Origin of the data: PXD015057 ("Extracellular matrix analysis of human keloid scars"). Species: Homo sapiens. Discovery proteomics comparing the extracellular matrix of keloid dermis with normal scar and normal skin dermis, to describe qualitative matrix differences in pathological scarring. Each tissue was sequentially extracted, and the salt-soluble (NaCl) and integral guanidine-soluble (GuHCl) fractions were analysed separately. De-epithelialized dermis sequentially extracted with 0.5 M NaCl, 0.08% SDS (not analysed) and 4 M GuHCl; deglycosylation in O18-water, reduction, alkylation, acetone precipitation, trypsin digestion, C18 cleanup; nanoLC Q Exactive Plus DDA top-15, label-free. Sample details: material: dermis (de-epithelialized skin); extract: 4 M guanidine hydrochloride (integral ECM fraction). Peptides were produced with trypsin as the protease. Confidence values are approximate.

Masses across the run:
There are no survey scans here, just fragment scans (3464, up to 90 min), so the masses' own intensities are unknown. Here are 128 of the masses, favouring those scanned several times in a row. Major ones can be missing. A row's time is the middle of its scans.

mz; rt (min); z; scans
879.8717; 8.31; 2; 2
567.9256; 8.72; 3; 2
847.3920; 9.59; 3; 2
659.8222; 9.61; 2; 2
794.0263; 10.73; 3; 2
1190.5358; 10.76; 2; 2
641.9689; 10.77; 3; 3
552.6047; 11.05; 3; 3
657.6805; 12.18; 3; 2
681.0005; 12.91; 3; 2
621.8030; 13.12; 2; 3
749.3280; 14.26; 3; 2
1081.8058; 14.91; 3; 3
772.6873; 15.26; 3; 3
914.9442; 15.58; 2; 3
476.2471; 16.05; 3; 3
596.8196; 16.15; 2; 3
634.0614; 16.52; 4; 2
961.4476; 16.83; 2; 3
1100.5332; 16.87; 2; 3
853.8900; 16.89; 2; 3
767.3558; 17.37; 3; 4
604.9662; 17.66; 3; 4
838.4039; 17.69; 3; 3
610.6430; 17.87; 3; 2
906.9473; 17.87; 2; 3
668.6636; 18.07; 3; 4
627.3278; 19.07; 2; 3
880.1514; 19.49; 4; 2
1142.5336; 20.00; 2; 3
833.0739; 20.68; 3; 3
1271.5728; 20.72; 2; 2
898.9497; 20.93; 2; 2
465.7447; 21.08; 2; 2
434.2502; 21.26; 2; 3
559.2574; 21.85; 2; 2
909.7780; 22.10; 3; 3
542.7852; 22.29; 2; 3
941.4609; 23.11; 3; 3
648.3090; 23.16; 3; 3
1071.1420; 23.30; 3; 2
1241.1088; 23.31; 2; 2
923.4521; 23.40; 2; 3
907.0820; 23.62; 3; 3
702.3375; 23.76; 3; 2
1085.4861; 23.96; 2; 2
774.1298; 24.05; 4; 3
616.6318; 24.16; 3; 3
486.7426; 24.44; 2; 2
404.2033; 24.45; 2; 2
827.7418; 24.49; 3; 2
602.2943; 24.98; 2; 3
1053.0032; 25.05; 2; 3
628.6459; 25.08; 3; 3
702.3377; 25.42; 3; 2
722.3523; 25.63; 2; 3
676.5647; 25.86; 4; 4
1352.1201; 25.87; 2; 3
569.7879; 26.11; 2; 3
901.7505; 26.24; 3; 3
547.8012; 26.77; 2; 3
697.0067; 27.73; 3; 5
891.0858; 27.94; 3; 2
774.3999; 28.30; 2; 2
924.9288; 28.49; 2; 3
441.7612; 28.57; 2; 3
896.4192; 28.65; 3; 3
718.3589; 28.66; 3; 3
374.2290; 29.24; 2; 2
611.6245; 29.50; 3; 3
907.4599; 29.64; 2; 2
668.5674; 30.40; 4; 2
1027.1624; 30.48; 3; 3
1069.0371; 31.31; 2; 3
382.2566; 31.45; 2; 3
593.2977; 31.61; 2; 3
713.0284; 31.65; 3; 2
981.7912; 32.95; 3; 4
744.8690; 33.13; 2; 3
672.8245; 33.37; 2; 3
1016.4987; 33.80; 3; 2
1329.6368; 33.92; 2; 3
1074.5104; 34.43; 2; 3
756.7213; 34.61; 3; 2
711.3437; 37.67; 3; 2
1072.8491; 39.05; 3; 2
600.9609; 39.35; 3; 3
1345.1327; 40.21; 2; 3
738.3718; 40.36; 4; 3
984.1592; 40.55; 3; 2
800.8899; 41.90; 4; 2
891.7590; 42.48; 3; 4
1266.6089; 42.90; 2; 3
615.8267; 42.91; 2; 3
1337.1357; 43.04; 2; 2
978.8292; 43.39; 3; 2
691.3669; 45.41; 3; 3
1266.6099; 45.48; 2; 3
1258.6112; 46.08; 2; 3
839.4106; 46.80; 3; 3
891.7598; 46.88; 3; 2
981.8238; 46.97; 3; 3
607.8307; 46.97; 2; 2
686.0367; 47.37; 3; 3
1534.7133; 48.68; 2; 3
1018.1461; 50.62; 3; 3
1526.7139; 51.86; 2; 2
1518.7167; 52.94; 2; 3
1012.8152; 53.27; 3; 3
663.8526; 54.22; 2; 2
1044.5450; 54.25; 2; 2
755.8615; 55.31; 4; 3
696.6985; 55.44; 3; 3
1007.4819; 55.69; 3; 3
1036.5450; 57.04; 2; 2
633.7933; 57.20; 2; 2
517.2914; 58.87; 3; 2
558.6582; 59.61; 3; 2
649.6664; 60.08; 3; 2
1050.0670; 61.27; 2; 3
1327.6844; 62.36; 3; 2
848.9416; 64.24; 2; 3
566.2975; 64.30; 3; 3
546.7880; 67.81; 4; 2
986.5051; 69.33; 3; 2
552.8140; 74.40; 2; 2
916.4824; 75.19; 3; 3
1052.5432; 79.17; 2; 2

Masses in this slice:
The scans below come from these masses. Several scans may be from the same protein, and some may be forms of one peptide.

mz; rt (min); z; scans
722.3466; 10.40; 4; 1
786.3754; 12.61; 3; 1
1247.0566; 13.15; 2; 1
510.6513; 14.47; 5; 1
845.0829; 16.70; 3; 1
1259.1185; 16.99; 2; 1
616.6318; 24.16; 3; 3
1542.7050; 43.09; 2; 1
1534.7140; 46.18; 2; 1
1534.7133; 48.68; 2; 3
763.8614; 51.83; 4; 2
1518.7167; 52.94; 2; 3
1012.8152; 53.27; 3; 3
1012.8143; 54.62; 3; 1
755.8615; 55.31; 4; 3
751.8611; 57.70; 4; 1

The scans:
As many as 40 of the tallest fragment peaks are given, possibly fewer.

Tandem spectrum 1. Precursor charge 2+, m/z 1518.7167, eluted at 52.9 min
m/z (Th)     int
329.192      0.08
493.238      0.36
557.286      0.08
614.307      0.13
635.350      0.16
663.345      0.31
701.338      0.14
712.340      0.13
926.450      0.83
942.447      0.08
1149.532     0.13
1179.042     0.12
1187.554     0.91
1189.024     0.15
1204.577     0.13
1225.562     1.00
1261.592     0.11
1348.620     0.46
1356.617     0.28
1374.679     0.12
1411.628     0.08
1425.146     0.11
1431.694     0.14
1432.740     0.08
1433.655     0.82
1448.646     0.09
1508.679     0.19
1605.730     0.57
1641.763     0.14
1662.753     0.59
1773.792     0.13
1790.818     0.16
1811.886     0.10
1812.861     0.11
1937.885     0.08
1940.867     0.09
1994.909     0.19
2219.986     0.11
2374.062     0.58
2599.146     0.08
Best hit: GLPGPP(ox)GAPGPQGFQGPPGEP(ox)GEPGASGPMGPR (long shot, 35%); alternatively GLP(ox)GPPGAPGPQGFQGPPGEP(ox)GEPGASGPMGPR (long shot, 35%)
Localization is not certain.
Assigned peaks, taking the likeliest candidate: 329.192 y3, 493.238 int. PGPP(ox)GA, 557.286 y5, 614.307 y6, 635.350 a8, 663.345 b8, 701.338 y7, 926.450 y10, 1179.042 y25-NH3^2, 1187.554 y25^2, 1225.562 y13, 1356.617 y29^2, 1374.679 b15, 1411.628 y15, 1425.146 y31-NH3^2, 1431.694 b16, 1433.655 y31^2, 1508.679 y16, 1605.730 y17, 1662.753 y18, 1773.792 y19-NH3, 1790.818 y19, 1811.886 b20, 1937.885 y20, 1994.909 y21, 2374.062 y25

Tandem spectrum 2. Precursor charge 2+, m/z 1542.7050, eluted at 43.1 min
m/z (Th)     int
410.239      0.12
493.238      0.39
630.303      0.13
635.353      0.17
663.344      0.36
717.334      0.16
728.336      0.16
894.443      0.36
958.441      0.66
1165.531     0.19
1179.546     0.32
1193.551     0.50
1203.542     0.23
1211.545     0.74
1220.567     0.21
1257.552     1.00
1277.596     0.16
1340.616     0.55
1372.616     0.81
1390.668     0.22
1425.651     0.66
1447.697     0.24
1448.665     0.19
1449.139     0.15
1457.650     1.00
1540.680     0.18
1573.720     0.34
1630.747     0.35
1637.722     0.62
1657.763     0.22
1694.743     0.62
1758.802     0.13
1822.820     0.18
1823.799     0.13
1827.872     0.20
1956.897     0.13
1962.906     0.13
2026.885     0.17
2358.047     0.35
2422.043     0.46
Best hit: GLP(ox)GPPGAP(ox)GPQGFQGPPGEP(ox)GEP(ox)GASGP(ox)MGPR (long shot, 15%); alternatively GLP(ox)GPPGAP(ox)GPQGFQGPPGEP(ox)GEP(ox)GASGPMGP(ox)R (long shot, 15%); alternatively GLP(ox)GPPGAP(ox)GPQGFQGPPGEP(ox)GEP(ox)GASGPM(ox)GPR (long shot, 10%)
Localization is not certain.
Assigned peaks, taking the likeliest candidate: 493.238 int. P(ox)GPPGA, 630.303 y6, 635.353 a8, 663.344 b8, 717.334 y7, 958.441 y10, 1211.545 y25^2, 1257.552 y13, 1372.616 y29^2, 1390.668 b15, 1447.697 b16, 1448.665 y31-H2O^2, 1449.139 y31-NH3^2, 1457.650 y31^2, 1540.680 y16, 1637.722 y17, 1694.743 y18, 1822.820 y19, 1827.872 b20, 2026.885 y21, 2422.043 y25

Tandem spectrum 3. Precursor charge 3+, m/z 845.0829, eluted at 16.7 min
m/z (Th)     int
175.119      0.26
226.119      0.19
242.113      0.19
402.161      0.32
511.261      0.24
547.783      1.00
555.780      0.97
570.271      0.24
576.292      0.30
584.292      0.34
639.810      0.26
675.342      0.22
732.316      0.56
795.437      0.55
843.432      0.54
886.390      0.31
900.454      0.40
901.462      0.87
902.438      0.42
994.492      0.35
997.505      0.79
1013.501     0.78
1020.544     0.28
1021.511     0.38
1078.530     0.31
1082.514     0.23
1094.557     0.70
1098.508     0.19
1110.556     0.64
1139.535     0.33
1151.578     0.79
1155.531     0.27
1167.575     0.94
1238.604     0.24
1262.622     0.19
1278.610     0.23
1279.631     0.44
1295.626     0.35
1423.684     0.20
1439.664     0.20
Best hit: unknown

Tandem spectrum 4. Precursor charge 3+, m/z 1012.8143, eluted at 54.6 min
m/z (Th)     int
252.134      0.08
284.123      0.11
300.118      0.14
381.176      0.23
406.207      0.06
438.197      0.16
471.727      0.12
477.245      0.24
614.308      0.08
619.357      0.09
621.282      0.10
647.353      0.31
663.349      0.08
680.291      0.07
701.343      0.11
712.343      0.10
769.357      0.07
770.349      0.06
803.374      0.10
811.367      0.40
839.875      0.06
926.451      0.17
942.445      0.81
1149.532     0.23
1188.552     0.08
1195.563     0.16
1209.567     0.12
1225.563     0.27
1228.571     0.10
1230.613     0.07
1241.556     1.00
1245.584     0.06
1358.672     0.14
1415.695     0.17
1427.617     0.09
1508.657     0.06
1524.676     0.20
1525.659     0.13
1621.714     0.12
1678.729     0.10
Best hit: GLPGPPGAPGPQGFQGPPGEP(ox)GEP(ox)GASGPMGPR (toss-up, 40%)
Assigned peaks: 252.134 int. PGP, 284.123 int. PGE, 300.118 int. GEP(ox), 381.176 int. PPGE, 406.207 int. PGPPG, 471.727 y10^2, 477.245 int. PGPPGA, 614.308 y6, 619.357 a8, 621.282 y13^2, 647.353 b8, 701.343 y7, 811.367 y17^2, 839.875 y18^2, 942.445 y10, 1195.563 y25^2, 1230.613 b14, 1241.556 y13, 1358.672 b15, 1415.695 b16, 1427.617 y15, 1524.676 y16, 1621.714 y17, 1678.729 y18

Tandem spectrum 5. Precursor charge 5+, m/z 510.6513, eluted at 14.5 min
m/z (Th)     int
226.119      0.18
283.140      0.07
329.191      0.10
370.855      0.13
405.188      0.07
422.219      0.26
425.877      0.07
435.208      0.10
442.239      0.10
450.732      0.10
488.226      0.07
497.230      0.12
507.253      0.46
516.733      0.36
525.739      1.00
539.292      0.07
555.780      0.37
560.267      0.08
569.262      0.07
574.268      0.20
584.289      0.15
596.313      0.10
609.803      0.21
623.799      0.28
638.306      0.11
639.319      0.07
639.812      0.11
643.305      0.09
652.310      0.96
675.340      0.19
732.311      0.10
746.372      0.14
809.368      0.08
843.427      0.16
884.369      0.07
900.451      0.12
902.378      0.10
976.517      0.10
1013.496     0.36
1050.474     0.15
Best hit: no confident match

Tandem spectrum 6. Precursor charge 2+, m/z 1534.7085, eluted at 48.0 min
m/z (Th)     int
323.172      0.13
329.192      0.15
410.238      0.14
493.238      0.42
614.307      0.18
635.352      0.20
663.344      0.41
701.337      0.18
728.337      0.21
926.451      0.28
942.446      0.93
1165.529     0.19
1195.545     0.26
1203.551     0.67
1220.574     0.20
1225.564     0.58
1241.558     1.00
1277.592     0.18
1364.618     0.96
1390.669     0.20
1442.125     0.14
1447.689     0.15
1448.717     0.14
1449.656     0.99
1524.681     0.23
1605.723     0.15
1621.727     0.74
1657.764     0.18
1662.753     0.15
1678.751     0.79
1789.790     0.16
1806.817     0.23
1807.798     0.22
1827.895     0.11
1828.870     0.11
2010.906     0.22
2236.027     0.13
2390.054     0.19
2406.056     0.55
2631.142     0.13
Best hit: GLP(ox)GPPGAP(ox)GPQGFQGPPGEP(ox)GEP(ox)GASGPMGPR (long shot, 35%); alternatively GLP(ox)GPPGAP(ox)GPQGFQGPP(ox)GEPGEP(ox)GASGPMGPR (long shot, 30%)
Localization is not certain.
Assigned peaks, taking the likeliest candidate: 323.172 b4-H2O, 329.192 y3, 493.238 int. P(ox)GPPGA, 614.307 y6, 635.352 a8, 663.344 b8, 701.337 y7, 942.446 y10, 1203.551 y25^2, 1241.558 y13, 1364.618 y29^2, 1390.669 b15, 1447.689 b16, 1449.656 y31^2, 1524.681 y16, 1621.727 y17, 1678.751 y18, 1789.790 y19-NH3, 1806.817 y19, 1827.895 b20, 2010.906 y21, 2236.027 y23, 2406.056 y25, 2631.142 y28

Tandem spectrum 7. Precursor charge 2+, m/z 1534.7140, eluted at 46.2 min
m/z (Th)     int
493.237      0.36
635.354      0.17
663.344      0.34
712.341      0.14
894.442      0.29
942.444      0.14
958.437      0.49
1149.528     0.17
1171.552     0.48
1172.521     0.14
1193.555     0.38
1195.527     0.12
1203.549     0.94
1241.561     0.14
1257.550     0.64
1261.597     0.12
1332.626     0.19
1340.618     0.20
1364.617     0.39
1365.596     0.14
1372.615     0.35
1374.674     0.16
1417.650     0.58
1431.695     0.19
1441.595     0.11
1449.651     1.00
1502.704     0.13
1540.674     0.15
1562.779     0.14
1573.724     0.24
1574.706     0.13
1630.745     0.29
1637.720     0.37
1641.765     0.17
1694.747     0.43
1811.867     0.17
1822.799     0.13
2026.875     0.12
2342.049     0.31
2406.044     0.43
Best hit: GLP(ox)GPPGAPGPQGFQGPPGEP(ox)GEP(ox)GASGPM(ox)GPR (long shot, 20%); alternatively GLPGPP(ox)GAPGPQGFQGPPGEP(ox)GEP(ox)GASGPM(ox)GPR (long shot, 15%)
Localization is not certain.
Assigned peaks, taking the likeliest candidate: 493.237 int. P(ox)GPPGA, 663.344 b8, 894.442 y10-CH4SO, 958.437 y10, 1193.555 y13-CH4SO, 1203.549 y25^2, 1257.550 y13, 1332.626 y29-CH4SO^2, 1364.617 y29^2, 1374.674 b15, 1417.650 y31-CH4SO^2, 1431.695 b16, 1449.651 y31^2, 1502.704 p-CH4SO^2, 1540.674 y16, 1573.724 y17-CH4SO, 1630.745 y18-CH4SO, 1637.720 y17, 1694.747 y18, 1811.867 b20, 1822.799 y19, 2026.875 y21

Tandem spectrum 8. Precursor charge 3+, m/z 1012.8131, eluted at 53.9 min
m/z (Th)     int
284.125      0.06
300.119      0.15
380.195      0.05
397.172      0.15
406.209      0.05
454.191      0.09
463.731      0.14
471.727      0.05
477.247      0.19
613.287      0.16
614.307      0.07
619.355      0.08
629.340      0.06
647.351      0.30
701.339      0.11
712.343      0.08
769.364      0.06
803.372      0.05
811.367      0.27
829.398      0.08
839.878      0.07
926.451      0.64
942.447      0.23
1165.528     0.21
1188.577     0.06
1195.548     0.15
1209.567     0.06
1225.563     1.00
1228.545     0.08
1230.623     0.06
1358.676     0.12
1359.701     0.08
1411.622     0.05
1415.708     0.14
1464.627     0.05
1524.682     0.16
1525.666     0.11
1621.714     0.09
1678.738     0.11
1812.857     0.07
Best hit: GLPGPPGAPGPQGFQGPP(ox)GEP(ox)GEPGASGPMGPR (long shot, 35%)
Assigned peaks: 284.125 int. GEP, 300.119 int. P(ox)GE, 380.195 int. PGPQ, 397.172 int. PP(ox)GE, 406.209 int. PGPPG, 454.191 int. P(ox)GEPG, 463.731 y10^2, 477.247 int. PGPPGA, 613.287 y13^2, 614.307 y6, 619.355 a8, 629.340 b8-H2O, 647.351 b8, 701.339 y7, 811.367 y17^2, 829.398 y9, 839.878 y18^2, 926.451 y10, 1195.548 y25^2, 1225.563 y13, 1230.623 b14, 1358.676 b15, 1411.622 y15, 1415.708 b16, 1524.682 y16, 1621.714 y17, 1678.738 y18

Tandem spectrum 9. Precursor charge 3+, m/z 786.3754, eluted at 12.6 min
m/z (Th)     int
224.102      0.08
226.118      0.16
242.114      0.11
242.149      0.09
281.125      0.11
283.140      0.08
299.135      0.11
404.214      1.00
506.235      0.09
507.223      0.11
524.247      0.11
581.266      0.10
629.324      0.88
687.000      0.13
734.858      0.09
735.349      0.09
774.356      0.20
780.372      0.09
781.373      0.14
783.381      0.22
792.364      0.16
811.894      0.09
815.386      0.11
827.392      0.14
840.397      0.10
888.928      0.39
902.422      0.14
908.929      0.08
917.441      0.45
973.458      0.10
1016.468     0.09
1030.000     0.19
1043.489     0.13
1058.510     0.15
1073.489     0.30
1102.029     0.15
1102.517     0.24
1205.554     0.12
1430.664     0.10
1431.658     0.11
Best hit: GPSGPQGPGGPP(ox)GPKGNSGEPGAP(ox)GSK (likely, 65%); alternatively GPSGPQGPGGPPGP(ox)KGNSGEPGAP(ox)GSK (long shot, 10%)
Localization is not certain.
Assigned peaks, taking the likeliest candidate: 224.102 b3-H2O, 226.118 int. PQ, 242.114 b3, 281.125 b4-H2O, 283.140 int. GPQ, 299.135 b4, 404.214 y4, 506.235 b6-H2O, 507.223 b6-NH3, 524.247 b6, 581.266 b7, 629.324 y7, 734.858 y16^2, 735.349 b9, 774.356 b10-H2O, 780.372 p-H2O^3, 783.381 y17^2, 792.364 b10, 811.894 y18^2, 815.386 y9, 840.397 y19^2, 888.928 y20^2, 902.422 y10, 908.929 y21-NH3^2, 917.441 y21^2, 1016.468 y11, 1030.000 y23^2, 1058.510 y24^2, 1073.489 y12, 1102.029 y25^2

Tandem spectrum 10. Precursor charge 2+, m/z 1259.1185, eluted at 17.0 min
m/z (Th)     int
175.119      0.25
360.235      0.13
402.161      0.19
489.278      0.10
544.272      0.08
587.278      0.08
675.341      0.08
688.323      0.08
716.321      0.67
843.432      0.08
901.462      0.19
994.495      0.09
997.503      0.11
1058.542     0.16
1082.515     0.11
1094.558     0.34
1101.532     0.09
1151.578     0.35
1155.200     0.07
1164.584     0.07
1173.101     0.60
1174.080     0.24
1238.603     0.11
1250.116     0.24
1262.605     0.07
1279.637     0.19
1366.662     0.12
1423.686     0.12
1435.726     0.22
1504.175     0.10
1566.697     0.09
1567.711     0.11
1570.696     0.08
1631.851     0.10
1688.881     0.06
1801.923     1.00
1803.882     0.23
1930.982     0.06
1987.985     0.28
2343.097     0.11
Best hit: GDTGAKGEP(ox)GPVGVQGPPGPAGEEGKR (very likely, 90%)
Assigned peaks: 175.119 y1, 360.235 y3, 402.161 b5, 489.278 y4, 587.278 b7, 675.341 y6, 688.323 a8, 716.321 b8, 843.432 y8, 901.462 y19^2, 994.495 y21^2, 997.503 y10, 1058.542 y22^2, 1082.515 b12, 1094.558 y11, 1151.578 y12, 1164.584 y25-NH3^2, 1173.101 y25^2, 1238.603 b14, 1250.116 p-H2O^2, 1262.605 y13-NH3, 1279.637 y13, 1366.662 b15, 1423.686 b16, 1435.726 y15, 1631.851 y17, 1688.881 y18, 1801.923 y19, 1987.985 y21, 2343.097 b26

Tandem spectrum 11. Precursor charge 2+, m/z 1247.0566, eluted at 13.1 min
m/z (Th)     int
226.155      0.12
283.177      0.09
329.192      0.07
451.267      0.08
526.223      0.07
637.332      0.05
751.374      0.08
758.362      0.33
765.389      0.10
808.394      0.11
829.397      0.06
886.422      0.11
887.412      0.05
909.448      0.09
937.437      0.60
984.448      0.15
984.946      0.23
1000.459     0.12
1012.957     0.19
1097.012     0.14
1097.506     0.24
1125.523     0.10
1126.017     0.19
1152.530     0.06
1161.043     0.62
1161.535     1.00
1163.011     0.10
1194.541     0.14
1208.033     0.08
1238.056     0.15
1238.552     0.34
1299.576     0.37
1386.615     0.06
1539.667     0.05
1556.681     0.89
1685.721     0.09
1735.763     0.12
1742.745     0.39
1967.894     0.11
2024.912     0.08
Best hit: GDAGPAGPKGEP(ox)GSP(ox)GENGAP(ox)GQMGPR (likely, 70%)
Assigned peaks: 226.155 int. PK, 283.177 int. GPK, 329.192 y3, 451.267 int. PAGPK, 526.223 b7, 751.374 b9, 758.362 y7, 808.394 b10, 829.397 y8, 886.422 y9, 909.448 a11, 937.437 b11, 984.448 y20^2, 984.946 y20^2 13C, 1000.459 y10, 1012.957 y21^2, 1097.012 y23^2, 1097.506 y23^2 13C, 1125.523 y24^2, 1126.017 y24^2 13C, 1152.530 y25-NH3^2, 1161.043 y25^2, 1161.535 y25^2 13C, 1194.541 b14, 1238.056 p-H2O^2, 1238.552 p-NH3^2, 1299.576 y13, 1386.615 y14, 1539.667 y16-NH3, 1556.681 y16, 1685.721 y17, 1735.763 b20, 1742.745 y18, 1967.894 y20, 2024.912 y21

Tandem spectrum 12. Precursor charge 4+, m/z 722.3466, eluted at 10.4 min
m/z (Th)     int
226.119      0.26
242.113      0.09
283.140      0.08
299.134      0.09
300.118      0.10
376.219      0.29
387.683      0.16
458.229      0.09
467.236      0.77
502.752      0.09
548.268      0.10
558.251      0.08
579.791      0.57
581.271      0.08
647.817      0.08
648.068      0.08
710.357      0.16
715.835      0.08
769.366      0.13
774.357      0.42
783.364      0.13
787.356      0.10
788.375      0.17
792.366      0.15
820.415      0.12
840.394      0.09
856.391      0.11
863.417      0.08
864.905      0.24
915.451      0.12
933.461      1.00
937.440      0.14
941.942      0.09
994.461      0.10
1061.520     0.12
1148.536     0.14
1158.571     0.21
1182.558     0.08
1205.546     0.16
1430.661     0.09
Best hit: GPSGPQGPGGPP(ox)GPKGNSGEPGAP(ox)GSKGDTGAK (long shot, 35%)
Assigned peaks: 226.119 int. PQ, 242.113 b3, 283.140 int. GPQ, 299.134 b4, 376.219 y4, 458.229 y10-H2O^2, 467.236 y10^2, 502.752 y11^2, 548.268 y6, 558.251 int. P(ox)GSKGD, 579.791 y13^2, 581.271 b7, 769.366 y26^3, 774.357 b10-H2O, 788.375 y27^3, 792.366 b10, 820.415 y9, 856.391 b20-NH3^2, 863.417 y29^3, 864.905 b20^2, 915.451 y10-H2O, 933.461 y10, 941.942 b22^2, 1061.520 y12, 1158.571 y13

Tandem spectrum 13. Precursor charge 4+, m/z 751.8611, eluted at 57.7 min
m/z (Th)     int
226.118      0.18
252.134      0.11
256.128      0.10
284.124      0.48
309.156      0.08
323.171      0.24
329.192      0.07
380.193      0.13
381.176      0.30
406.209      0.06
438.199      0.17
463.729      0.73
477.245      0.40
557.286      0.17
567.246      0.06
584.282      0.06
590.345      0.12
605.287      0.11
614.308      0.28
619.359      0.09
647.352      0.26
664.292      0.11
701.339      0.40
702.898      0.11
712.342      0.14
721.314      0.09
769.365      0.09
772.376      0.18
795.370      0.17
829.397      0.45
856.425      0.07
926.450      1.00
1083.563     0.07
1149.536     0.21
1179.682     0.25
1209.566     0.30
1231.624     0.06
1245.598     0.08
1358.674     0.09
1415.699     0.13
Best hit: GLPGPPGAPGPQGFQGPPGEPGEPGASGPMGPR (very likely, 90%)
Assigned peaks: 226.118 int. PQ, 252.134 int. PGP, 284.124 int. PGE, 309.156 int. GPPG, 323.171 int. PPGA, 329.192 y3, 380.193 int. PGPQ, 381.176 int. PPGE, 406.209 int. PGPPG, 438.199 int. PGEPG, 463.729 y10^2, 477.245 int. PGPPGA, 557.286 y5, 584.282 int. PGPQGF, 605.287 y13^2, 614.308 y6, 619.359 a8, 647.352 b8, 701.339 y7, 772.376 y8, 795.370 y17^2, 829.397 y9, 926.450 y10, 1083.563 b13, 1209.566 y13, 1358.674 b15, 1415.699 b16

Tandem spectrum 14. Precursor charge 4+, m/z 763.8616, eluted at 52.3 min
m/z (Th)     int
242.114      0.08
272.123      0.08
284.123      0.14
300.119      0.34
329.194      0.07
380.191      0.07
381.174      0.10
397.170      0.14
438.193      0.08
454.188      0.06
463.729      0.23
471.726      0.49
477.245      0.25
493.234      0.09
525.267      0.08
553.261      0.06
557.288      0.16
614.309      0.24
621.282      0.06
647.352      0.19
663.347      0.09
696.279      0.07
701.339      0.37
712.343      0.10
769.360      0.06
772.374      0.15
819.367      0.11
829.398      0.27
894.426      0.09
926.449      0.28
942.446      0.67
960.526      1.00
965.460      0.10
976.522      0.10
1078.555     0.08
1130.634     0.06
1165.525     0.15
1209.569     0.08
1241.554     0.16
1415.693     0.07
Best hit: GLPGPPGAPGPQGFQGPP(ox)GEP(ox)GEP(ox)GASGPMGPR (long shot, 30%)
Assigned peaks: 242.114 int. P(ox)GA, 300.119 int. P(ox)GE, 329.194 y3, 380.191 int. PGPQ, 397.170 int. PP(ox)GE, 471.726 y10^2, 477.245 int. PGPPGA, 557.288 y5, 614.309 y6, 621.282 y13^2, 647.352 b8, 701.339 y7, 772.374 y8, 819.367 y17^2, 829.398 y9, 942.446 y10, 1241.554 y13, 1415.693 b16

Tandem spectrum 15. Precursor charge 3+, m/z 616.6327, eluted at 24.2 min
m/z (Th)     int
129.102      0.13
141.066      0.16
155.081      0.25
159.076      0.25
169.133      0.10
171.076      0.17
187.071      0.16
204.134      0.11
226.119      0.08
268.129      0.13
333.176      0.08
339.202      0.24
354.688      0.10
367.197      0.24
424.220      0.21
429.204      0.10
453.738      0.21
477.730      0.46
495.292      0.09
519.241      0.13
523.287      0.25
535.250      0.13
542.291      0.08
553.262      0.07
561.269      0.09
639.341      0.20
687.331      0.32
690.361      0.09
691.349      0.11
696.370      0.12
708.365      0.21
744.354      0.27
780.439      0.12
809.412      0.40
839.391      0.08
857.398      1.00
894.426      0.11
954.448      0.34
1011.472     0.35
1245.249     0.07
Best hit: GEP(ox)GPVGVQGPP(ox)GPAGEEGK (likely, 65%); alternatively GEPGP(ox)VGVQGPP(ox)GPAGEEGK (long shot, 5%)
Localization is not certain.
Assigned peaks, taking the likeliest candidate: 129.102 y1-H2O, 155.081 int. GP, 159.076 a2, 171.076 int. P(ox)G, 187.071 b2, 204.134 y2, 226.119 int. GPA, 268.129 int. P(ox)GP, 333.176 y3, 367.197 int. P(ox)GPV, 424.220 int. P(ox)GPVG, 429.204 y9^2, 477.730 y10^2, 519.241 y5, 523.287 int. P(ox)GPVGV, 535.250 b6-H2O, 553.262 b6, 561.269 y12-H2O^2, 687.331 y7, 744.354 y8, 839.391 y9-H2O, 857.398 y9, 894.426 b10, 954.448 y10, 1011.472 y11

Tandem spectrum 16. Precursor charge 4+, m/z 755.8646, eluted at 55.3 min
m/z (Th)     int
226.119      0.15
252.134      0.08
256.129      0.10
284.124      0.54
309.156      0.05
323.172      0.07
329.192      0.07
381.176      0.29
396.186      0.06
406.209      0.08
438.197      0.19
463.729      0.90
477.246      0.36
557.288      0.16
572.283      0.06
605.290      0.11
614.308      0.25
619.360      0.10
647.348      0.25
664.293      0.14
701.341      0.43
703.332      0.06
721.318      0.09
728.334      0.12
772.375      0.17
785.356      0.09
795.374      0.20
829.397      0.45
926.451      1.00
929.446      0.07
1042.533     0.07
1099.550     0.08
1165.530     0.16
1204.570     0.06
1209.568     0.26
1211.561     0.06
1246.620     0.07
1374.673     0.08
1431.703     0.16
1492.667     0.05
Best hit: GLPGPPGAP(ox)GPQGFQGPPGEPGEPGASGPMGPR (long shot, 30%)
Assigned peaks: 226.119 int. PQ, 252.134 int. PGP, 284.124 int. PGE, 309.156 int. GPPG, 323.172 int. PPGA, 329.192 y3, 381.176 int. PPGE, 396.186 int. P(ox)GPQ, 406.209 int. PGPPG, 438.197 int. PGEPG, 463.729 y10^2, 477.246 int. PGPPGA, 557.288 y5, 605.290 y13^2, 614.308 y6, 619.360 a8, 647.348 b8, 701.341 y7, 772.375 y8, 795.374 y17^2, 829.397 y9, 926.451 y10, 1042.533 b12, 1099.550 b13, 1209.568 y13, 1246.620 b14, 1374.673 b15, 1431.703 b16, 1492.667 y16

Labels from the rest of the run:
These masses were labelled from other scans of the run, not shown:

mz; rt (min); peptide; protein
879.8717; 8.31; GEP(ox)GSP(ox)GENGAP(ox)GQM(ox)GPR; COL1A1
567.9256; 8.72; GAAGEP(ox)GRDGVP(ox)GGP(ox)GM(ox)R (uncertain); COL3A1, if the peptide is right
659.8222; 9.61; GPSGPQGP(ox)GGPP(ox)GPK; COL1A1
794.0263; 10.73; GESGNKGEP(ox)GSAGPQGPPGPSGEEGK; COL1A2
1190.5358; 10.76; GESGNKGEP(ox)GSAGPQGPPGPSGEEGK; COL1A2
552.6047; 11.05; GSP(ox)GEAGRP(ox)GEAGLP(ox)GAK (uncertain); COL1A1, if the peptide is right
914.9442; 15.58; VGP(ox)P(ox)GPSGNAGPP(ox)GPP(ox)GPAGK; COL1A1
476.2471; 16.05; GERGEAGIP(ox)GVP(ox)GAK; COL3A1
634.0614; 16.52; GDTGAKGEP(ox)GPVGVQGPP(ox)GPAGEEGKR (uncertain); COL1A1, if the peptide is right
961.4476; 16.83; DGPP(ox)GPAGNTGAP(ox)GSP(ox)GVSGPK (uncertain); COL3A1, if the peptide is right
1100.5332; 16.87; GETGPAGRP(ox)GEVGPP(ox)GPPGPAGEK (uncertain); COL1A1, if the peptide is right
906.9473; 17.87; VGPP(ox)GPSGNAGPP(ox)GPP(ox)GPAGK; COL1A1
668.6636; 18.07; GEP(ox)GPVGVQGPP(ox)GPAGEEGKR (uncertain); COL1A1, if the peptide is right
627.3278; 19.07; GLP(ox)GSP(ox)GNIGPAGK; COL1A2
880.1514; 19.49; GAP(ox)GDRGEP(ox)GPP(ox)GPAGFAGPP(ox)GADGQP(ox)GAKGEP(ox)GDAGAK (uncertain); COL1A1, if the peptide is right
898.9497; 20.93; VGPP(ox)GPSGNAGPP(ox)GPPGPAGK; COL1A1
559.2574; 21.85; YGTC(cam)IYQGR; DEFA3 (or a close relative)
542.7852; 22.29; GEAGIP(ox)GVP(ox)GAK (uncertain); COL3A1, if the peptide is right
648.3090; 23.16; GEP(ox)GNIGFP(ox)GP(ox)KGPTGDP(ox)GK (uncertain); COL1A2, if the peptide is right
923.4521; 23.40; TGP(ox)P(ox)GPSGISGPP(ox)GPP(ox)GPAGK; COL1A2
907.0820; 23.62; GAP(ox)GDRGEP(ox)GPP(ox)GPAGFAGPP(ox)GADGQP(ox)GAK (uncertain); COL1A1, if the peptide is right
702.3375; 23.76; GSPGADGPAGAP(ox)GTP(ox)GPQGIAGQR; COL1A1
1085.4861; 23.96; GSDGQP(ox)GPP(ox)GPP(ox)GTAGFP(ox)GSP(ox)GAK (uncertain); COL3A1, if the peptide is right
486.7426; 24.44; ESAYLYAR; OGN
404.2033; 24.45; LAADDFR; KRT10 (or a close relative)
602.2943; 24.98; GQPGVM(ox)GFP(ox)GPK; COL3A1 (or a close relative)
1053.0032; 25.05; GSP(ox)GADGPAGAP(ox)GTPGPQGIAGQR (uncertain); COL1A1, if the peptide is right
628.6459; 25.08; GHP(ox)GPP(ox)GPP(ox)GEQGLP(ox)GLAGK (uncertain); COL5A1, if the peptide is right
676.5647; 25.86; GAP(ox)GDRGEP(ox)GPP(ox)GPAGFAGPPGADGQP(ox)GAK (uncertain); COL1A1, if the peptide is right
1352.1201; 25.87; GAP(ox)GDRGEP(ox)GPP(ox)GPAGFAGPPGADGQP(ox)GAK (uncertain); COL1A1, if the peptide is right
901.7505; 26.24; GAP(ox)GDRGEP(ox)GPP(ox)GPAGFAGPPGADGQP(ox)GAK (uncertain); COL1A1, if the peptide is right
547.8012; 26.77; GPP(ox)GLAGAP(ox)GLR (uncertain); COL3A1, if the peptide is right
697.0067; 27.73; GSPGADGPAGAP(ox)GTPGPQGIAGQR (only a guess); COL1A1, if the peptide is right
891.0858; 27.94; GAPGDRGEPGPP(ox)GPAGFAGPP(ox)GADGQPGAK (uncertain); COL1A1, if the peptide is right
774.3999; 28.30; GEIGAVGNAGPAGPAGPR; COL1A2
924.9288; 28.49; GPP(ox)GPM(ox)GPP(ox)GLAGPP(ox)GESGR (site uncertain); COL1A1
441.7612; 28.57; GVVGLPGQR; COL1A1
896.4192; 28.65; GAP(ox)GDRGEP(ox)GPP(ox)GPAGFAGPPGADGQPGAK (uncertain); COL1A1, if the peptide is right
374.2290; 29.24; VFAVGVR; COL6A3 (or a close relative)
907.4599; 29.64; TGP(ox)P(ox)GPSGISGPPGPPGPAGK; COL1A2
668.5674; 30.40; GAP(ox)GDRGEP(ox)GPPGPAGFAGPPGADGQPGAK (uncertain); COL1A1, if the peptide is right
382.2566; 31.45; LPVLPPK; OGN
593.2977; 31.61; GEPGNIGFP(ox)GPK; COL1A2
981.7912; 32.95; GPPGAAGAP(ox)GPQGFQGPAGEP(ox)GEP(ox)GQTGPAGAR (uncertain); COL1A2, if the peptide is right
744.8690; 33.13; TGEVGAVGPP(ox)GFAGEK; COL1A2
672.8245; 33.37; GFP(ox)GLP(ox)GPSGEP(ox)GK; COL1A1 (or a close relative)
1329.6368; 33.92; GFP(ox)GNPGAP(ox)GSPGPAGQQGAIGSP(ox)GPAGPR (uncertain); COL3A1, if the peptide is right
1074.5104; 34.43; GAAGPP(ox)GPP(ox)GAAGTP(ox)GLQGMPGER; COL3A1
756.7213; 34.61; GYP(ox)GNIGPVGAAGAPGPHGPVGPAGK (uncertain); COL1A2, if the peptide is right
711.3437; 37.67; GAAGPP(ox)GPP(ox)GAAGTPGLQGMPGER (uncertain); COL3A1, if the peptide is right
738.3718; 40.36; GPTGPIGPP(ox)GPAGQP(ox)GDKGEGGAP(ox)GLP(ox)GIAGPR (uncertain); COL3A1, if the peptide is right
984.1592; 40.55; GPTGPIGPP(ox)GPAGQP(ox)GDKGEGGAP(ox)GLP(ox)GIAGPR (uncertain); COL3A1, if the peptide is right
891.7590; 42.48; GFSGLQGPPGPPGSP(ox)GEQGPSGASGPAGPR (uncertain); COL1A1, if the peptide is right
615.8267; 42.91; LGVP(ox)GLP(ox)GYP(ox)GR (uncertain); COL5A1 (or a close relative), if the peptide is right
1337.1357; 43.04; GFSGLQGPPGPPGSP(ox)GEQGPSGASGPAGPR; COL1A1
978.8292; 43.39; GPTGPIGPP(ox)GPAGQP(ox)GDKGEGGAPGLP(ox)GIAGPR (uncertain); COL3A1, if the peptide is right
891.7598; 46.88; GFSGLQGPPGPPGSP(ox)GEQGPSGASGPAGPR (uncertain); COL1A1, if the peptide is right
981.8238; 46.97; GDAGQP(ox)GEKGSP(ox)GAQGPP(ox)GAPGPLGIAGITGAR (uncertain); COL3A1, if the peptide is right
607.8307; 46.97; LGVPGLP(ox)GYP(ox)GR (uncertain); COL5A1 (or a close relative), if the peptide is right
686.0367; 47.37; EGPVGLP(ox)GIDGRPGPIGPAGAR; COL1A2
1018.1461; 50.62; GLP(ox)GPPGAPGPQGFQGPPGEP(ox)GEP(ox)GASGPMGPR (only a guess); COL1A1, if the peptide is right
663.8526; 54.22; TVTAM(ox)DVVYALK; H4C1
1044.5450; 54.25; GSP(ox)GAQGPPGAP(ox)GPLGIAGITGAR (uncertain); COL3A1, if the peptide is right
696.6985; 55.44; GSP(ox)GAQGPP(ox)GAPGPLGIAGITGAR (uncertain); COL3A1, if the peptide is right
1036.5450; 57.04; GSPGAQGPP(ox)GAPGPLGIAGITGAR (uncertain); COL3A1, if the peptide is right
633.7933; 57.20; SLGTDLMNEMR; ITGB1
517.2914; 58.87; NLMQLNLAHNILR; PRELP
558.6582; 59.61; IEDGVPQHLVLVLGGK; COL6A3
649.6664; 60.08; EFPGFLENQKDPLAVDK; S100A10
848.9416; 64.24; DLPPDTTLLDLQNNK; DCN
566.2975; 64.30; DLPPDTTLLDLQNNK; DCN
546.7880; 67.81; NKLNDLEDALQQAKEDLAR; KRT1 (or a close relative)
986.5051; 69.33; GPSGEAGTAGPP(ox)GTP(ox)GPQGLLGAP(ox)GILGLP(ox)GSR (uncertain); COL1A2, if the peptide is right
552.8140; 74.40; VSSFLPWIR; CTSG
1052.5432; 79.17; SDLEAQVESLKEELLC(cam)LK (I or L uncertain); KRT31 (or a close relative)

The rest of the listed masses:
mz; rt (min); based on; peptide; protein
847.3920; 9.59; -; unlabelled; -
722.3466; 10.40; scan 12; GPSGPQGPGGPP(ox)GPKGNSGEPGAP(ox)GSKGDTGAK (only a guess); COL1A1, if the peptide is right
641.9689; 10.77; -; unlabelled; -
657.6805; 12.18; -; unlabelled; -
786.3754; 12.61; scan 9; GPSGPQGPGGPP(ox)GPKGNSGEPGAP(ox)GSK (uncertain); COL1A1, if the peptide is right
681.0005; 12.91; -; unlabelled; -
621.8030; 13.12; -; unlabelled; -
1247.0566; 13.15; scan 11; GDAGPAGPKGEP(ox)GSP(ox)GENGAP(ox)GQMGPR (uncertain); COL1A1, if the peptide is right
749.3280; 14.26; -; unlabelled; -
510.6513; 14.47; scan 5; unlabelled; -
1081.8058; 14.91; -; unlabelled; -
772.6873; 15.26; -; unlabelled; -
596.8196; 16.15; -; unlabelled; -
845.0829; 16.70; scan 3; unlabelled; -
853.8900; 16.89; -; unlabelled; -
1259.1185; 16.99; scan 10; GDTGAKGEP(ox)GPVGVQGPPGPAGEEGKR; COL1A1
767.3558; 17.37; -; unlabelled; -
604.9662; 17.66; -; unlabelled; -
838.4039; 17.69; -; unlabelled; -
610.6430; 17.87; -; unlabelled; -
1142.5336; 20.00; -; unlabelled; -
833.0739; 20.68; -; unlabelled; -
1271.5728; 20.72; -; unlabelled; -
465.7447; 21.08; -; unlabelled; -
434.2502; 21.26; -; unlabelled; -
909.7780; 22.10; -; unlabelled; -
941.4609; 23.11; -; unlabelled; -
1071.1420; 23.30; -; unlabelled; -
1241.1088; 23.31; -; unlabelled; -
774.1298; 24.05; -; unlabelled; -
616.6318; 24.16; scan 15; GEP(ox)GPVGVQGPP(ox)GPAGEEGK (uncertain); COL1A1, if the peptide is right
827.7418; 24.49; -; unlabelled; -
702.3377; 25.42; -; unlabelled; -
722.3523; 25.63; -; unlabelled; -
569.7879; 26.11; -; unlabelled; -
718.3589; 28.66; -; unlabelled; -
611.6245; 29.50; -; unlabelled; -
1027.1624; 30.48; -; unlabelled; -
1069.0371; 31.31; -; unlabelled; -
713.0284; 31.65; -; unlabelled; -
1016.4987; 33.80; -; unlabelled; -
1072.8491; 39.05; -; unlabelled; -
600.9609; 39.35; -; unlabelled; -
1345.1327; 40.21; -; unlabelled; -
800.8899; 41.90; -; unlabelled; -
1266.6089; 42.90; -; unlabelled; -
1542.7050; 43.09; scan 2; GLP(ox)GPPGAP(ox)GPQGFQGPPGEP(ox)GEP(ox)GASGP(ox)MGPR (only a guess); COL1A1, if the peptide is right
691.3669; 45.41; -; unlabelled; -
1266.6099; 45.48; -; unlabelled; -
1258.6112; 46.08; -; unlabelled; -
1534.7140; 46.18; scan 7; GLP(ox)GPPGAPGPQGFQGPPGEP(ox)GEP(ox)GASGPM(ox)GPR (only a guess); COL1A1, if the peptide is right
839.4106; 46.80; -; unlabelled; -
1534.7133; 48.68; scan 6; GLP(ox)GPPGAP(ox)GPQGFQGPPGEP(ox)GEP(ox)GASGPMGPR (only a guess); COL1A1, if the peptide is right
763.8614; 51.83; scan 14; GLPGPPGAPGPQGFQGPP(ox)GEP(ox)GEP(ox)GASGPMGPR (only a guess); COL1A1, if the peptide is right
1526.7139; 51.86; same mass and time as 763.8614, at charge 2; GLPGPPGAPGPQGFQGPP(ox)GEP(ox)GEP(ox)GASGPMGPR (only a guess); COL1A1, if the peptide is right
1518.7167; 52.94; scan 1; GLPGPP(ox)GAPGPQGFQGPPGEP(ox)GEPGASGPMGPR (only a guess); COL1A1, if the peptide is right
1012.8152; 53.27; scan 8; GLPGPPGAPGPQGFQGPP(ox)GEP(ox)GEPGASGPMGPR (only a guess); COL1A1, if the peptide is right
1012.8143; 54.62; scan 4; GLPGPPGAPGPQGFQGPPGEP(ox)GEP(ox)GASGPMGPR (only a guess); COL1A1, if the peptide is right
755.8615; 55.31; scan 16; GLPGPPGAP(ox)GPQGFQGPPGEPGEPGASGPMGPR (only a guess); COL1A1, if the peptide is right
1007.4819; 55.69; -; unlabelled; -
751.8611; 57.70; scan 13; GLPGPPGAPGPQGFQGPPGEPGEPGASGPMGPR; COL1A1
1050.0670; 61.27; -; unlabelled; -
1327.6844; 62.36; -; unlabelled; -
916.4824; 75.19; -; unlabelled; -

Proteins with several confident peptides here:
- Scans 10 and 13: 2 peptides of Collagen alpha-1(I) chain (COL1A1, P02452). These scans cover residues 188-220 and 443-469 of its 1464 residues. Scans 1, 2, 4, 6, 7, 8, 9, 11, 12, 14, 15 and 16 may belong here too.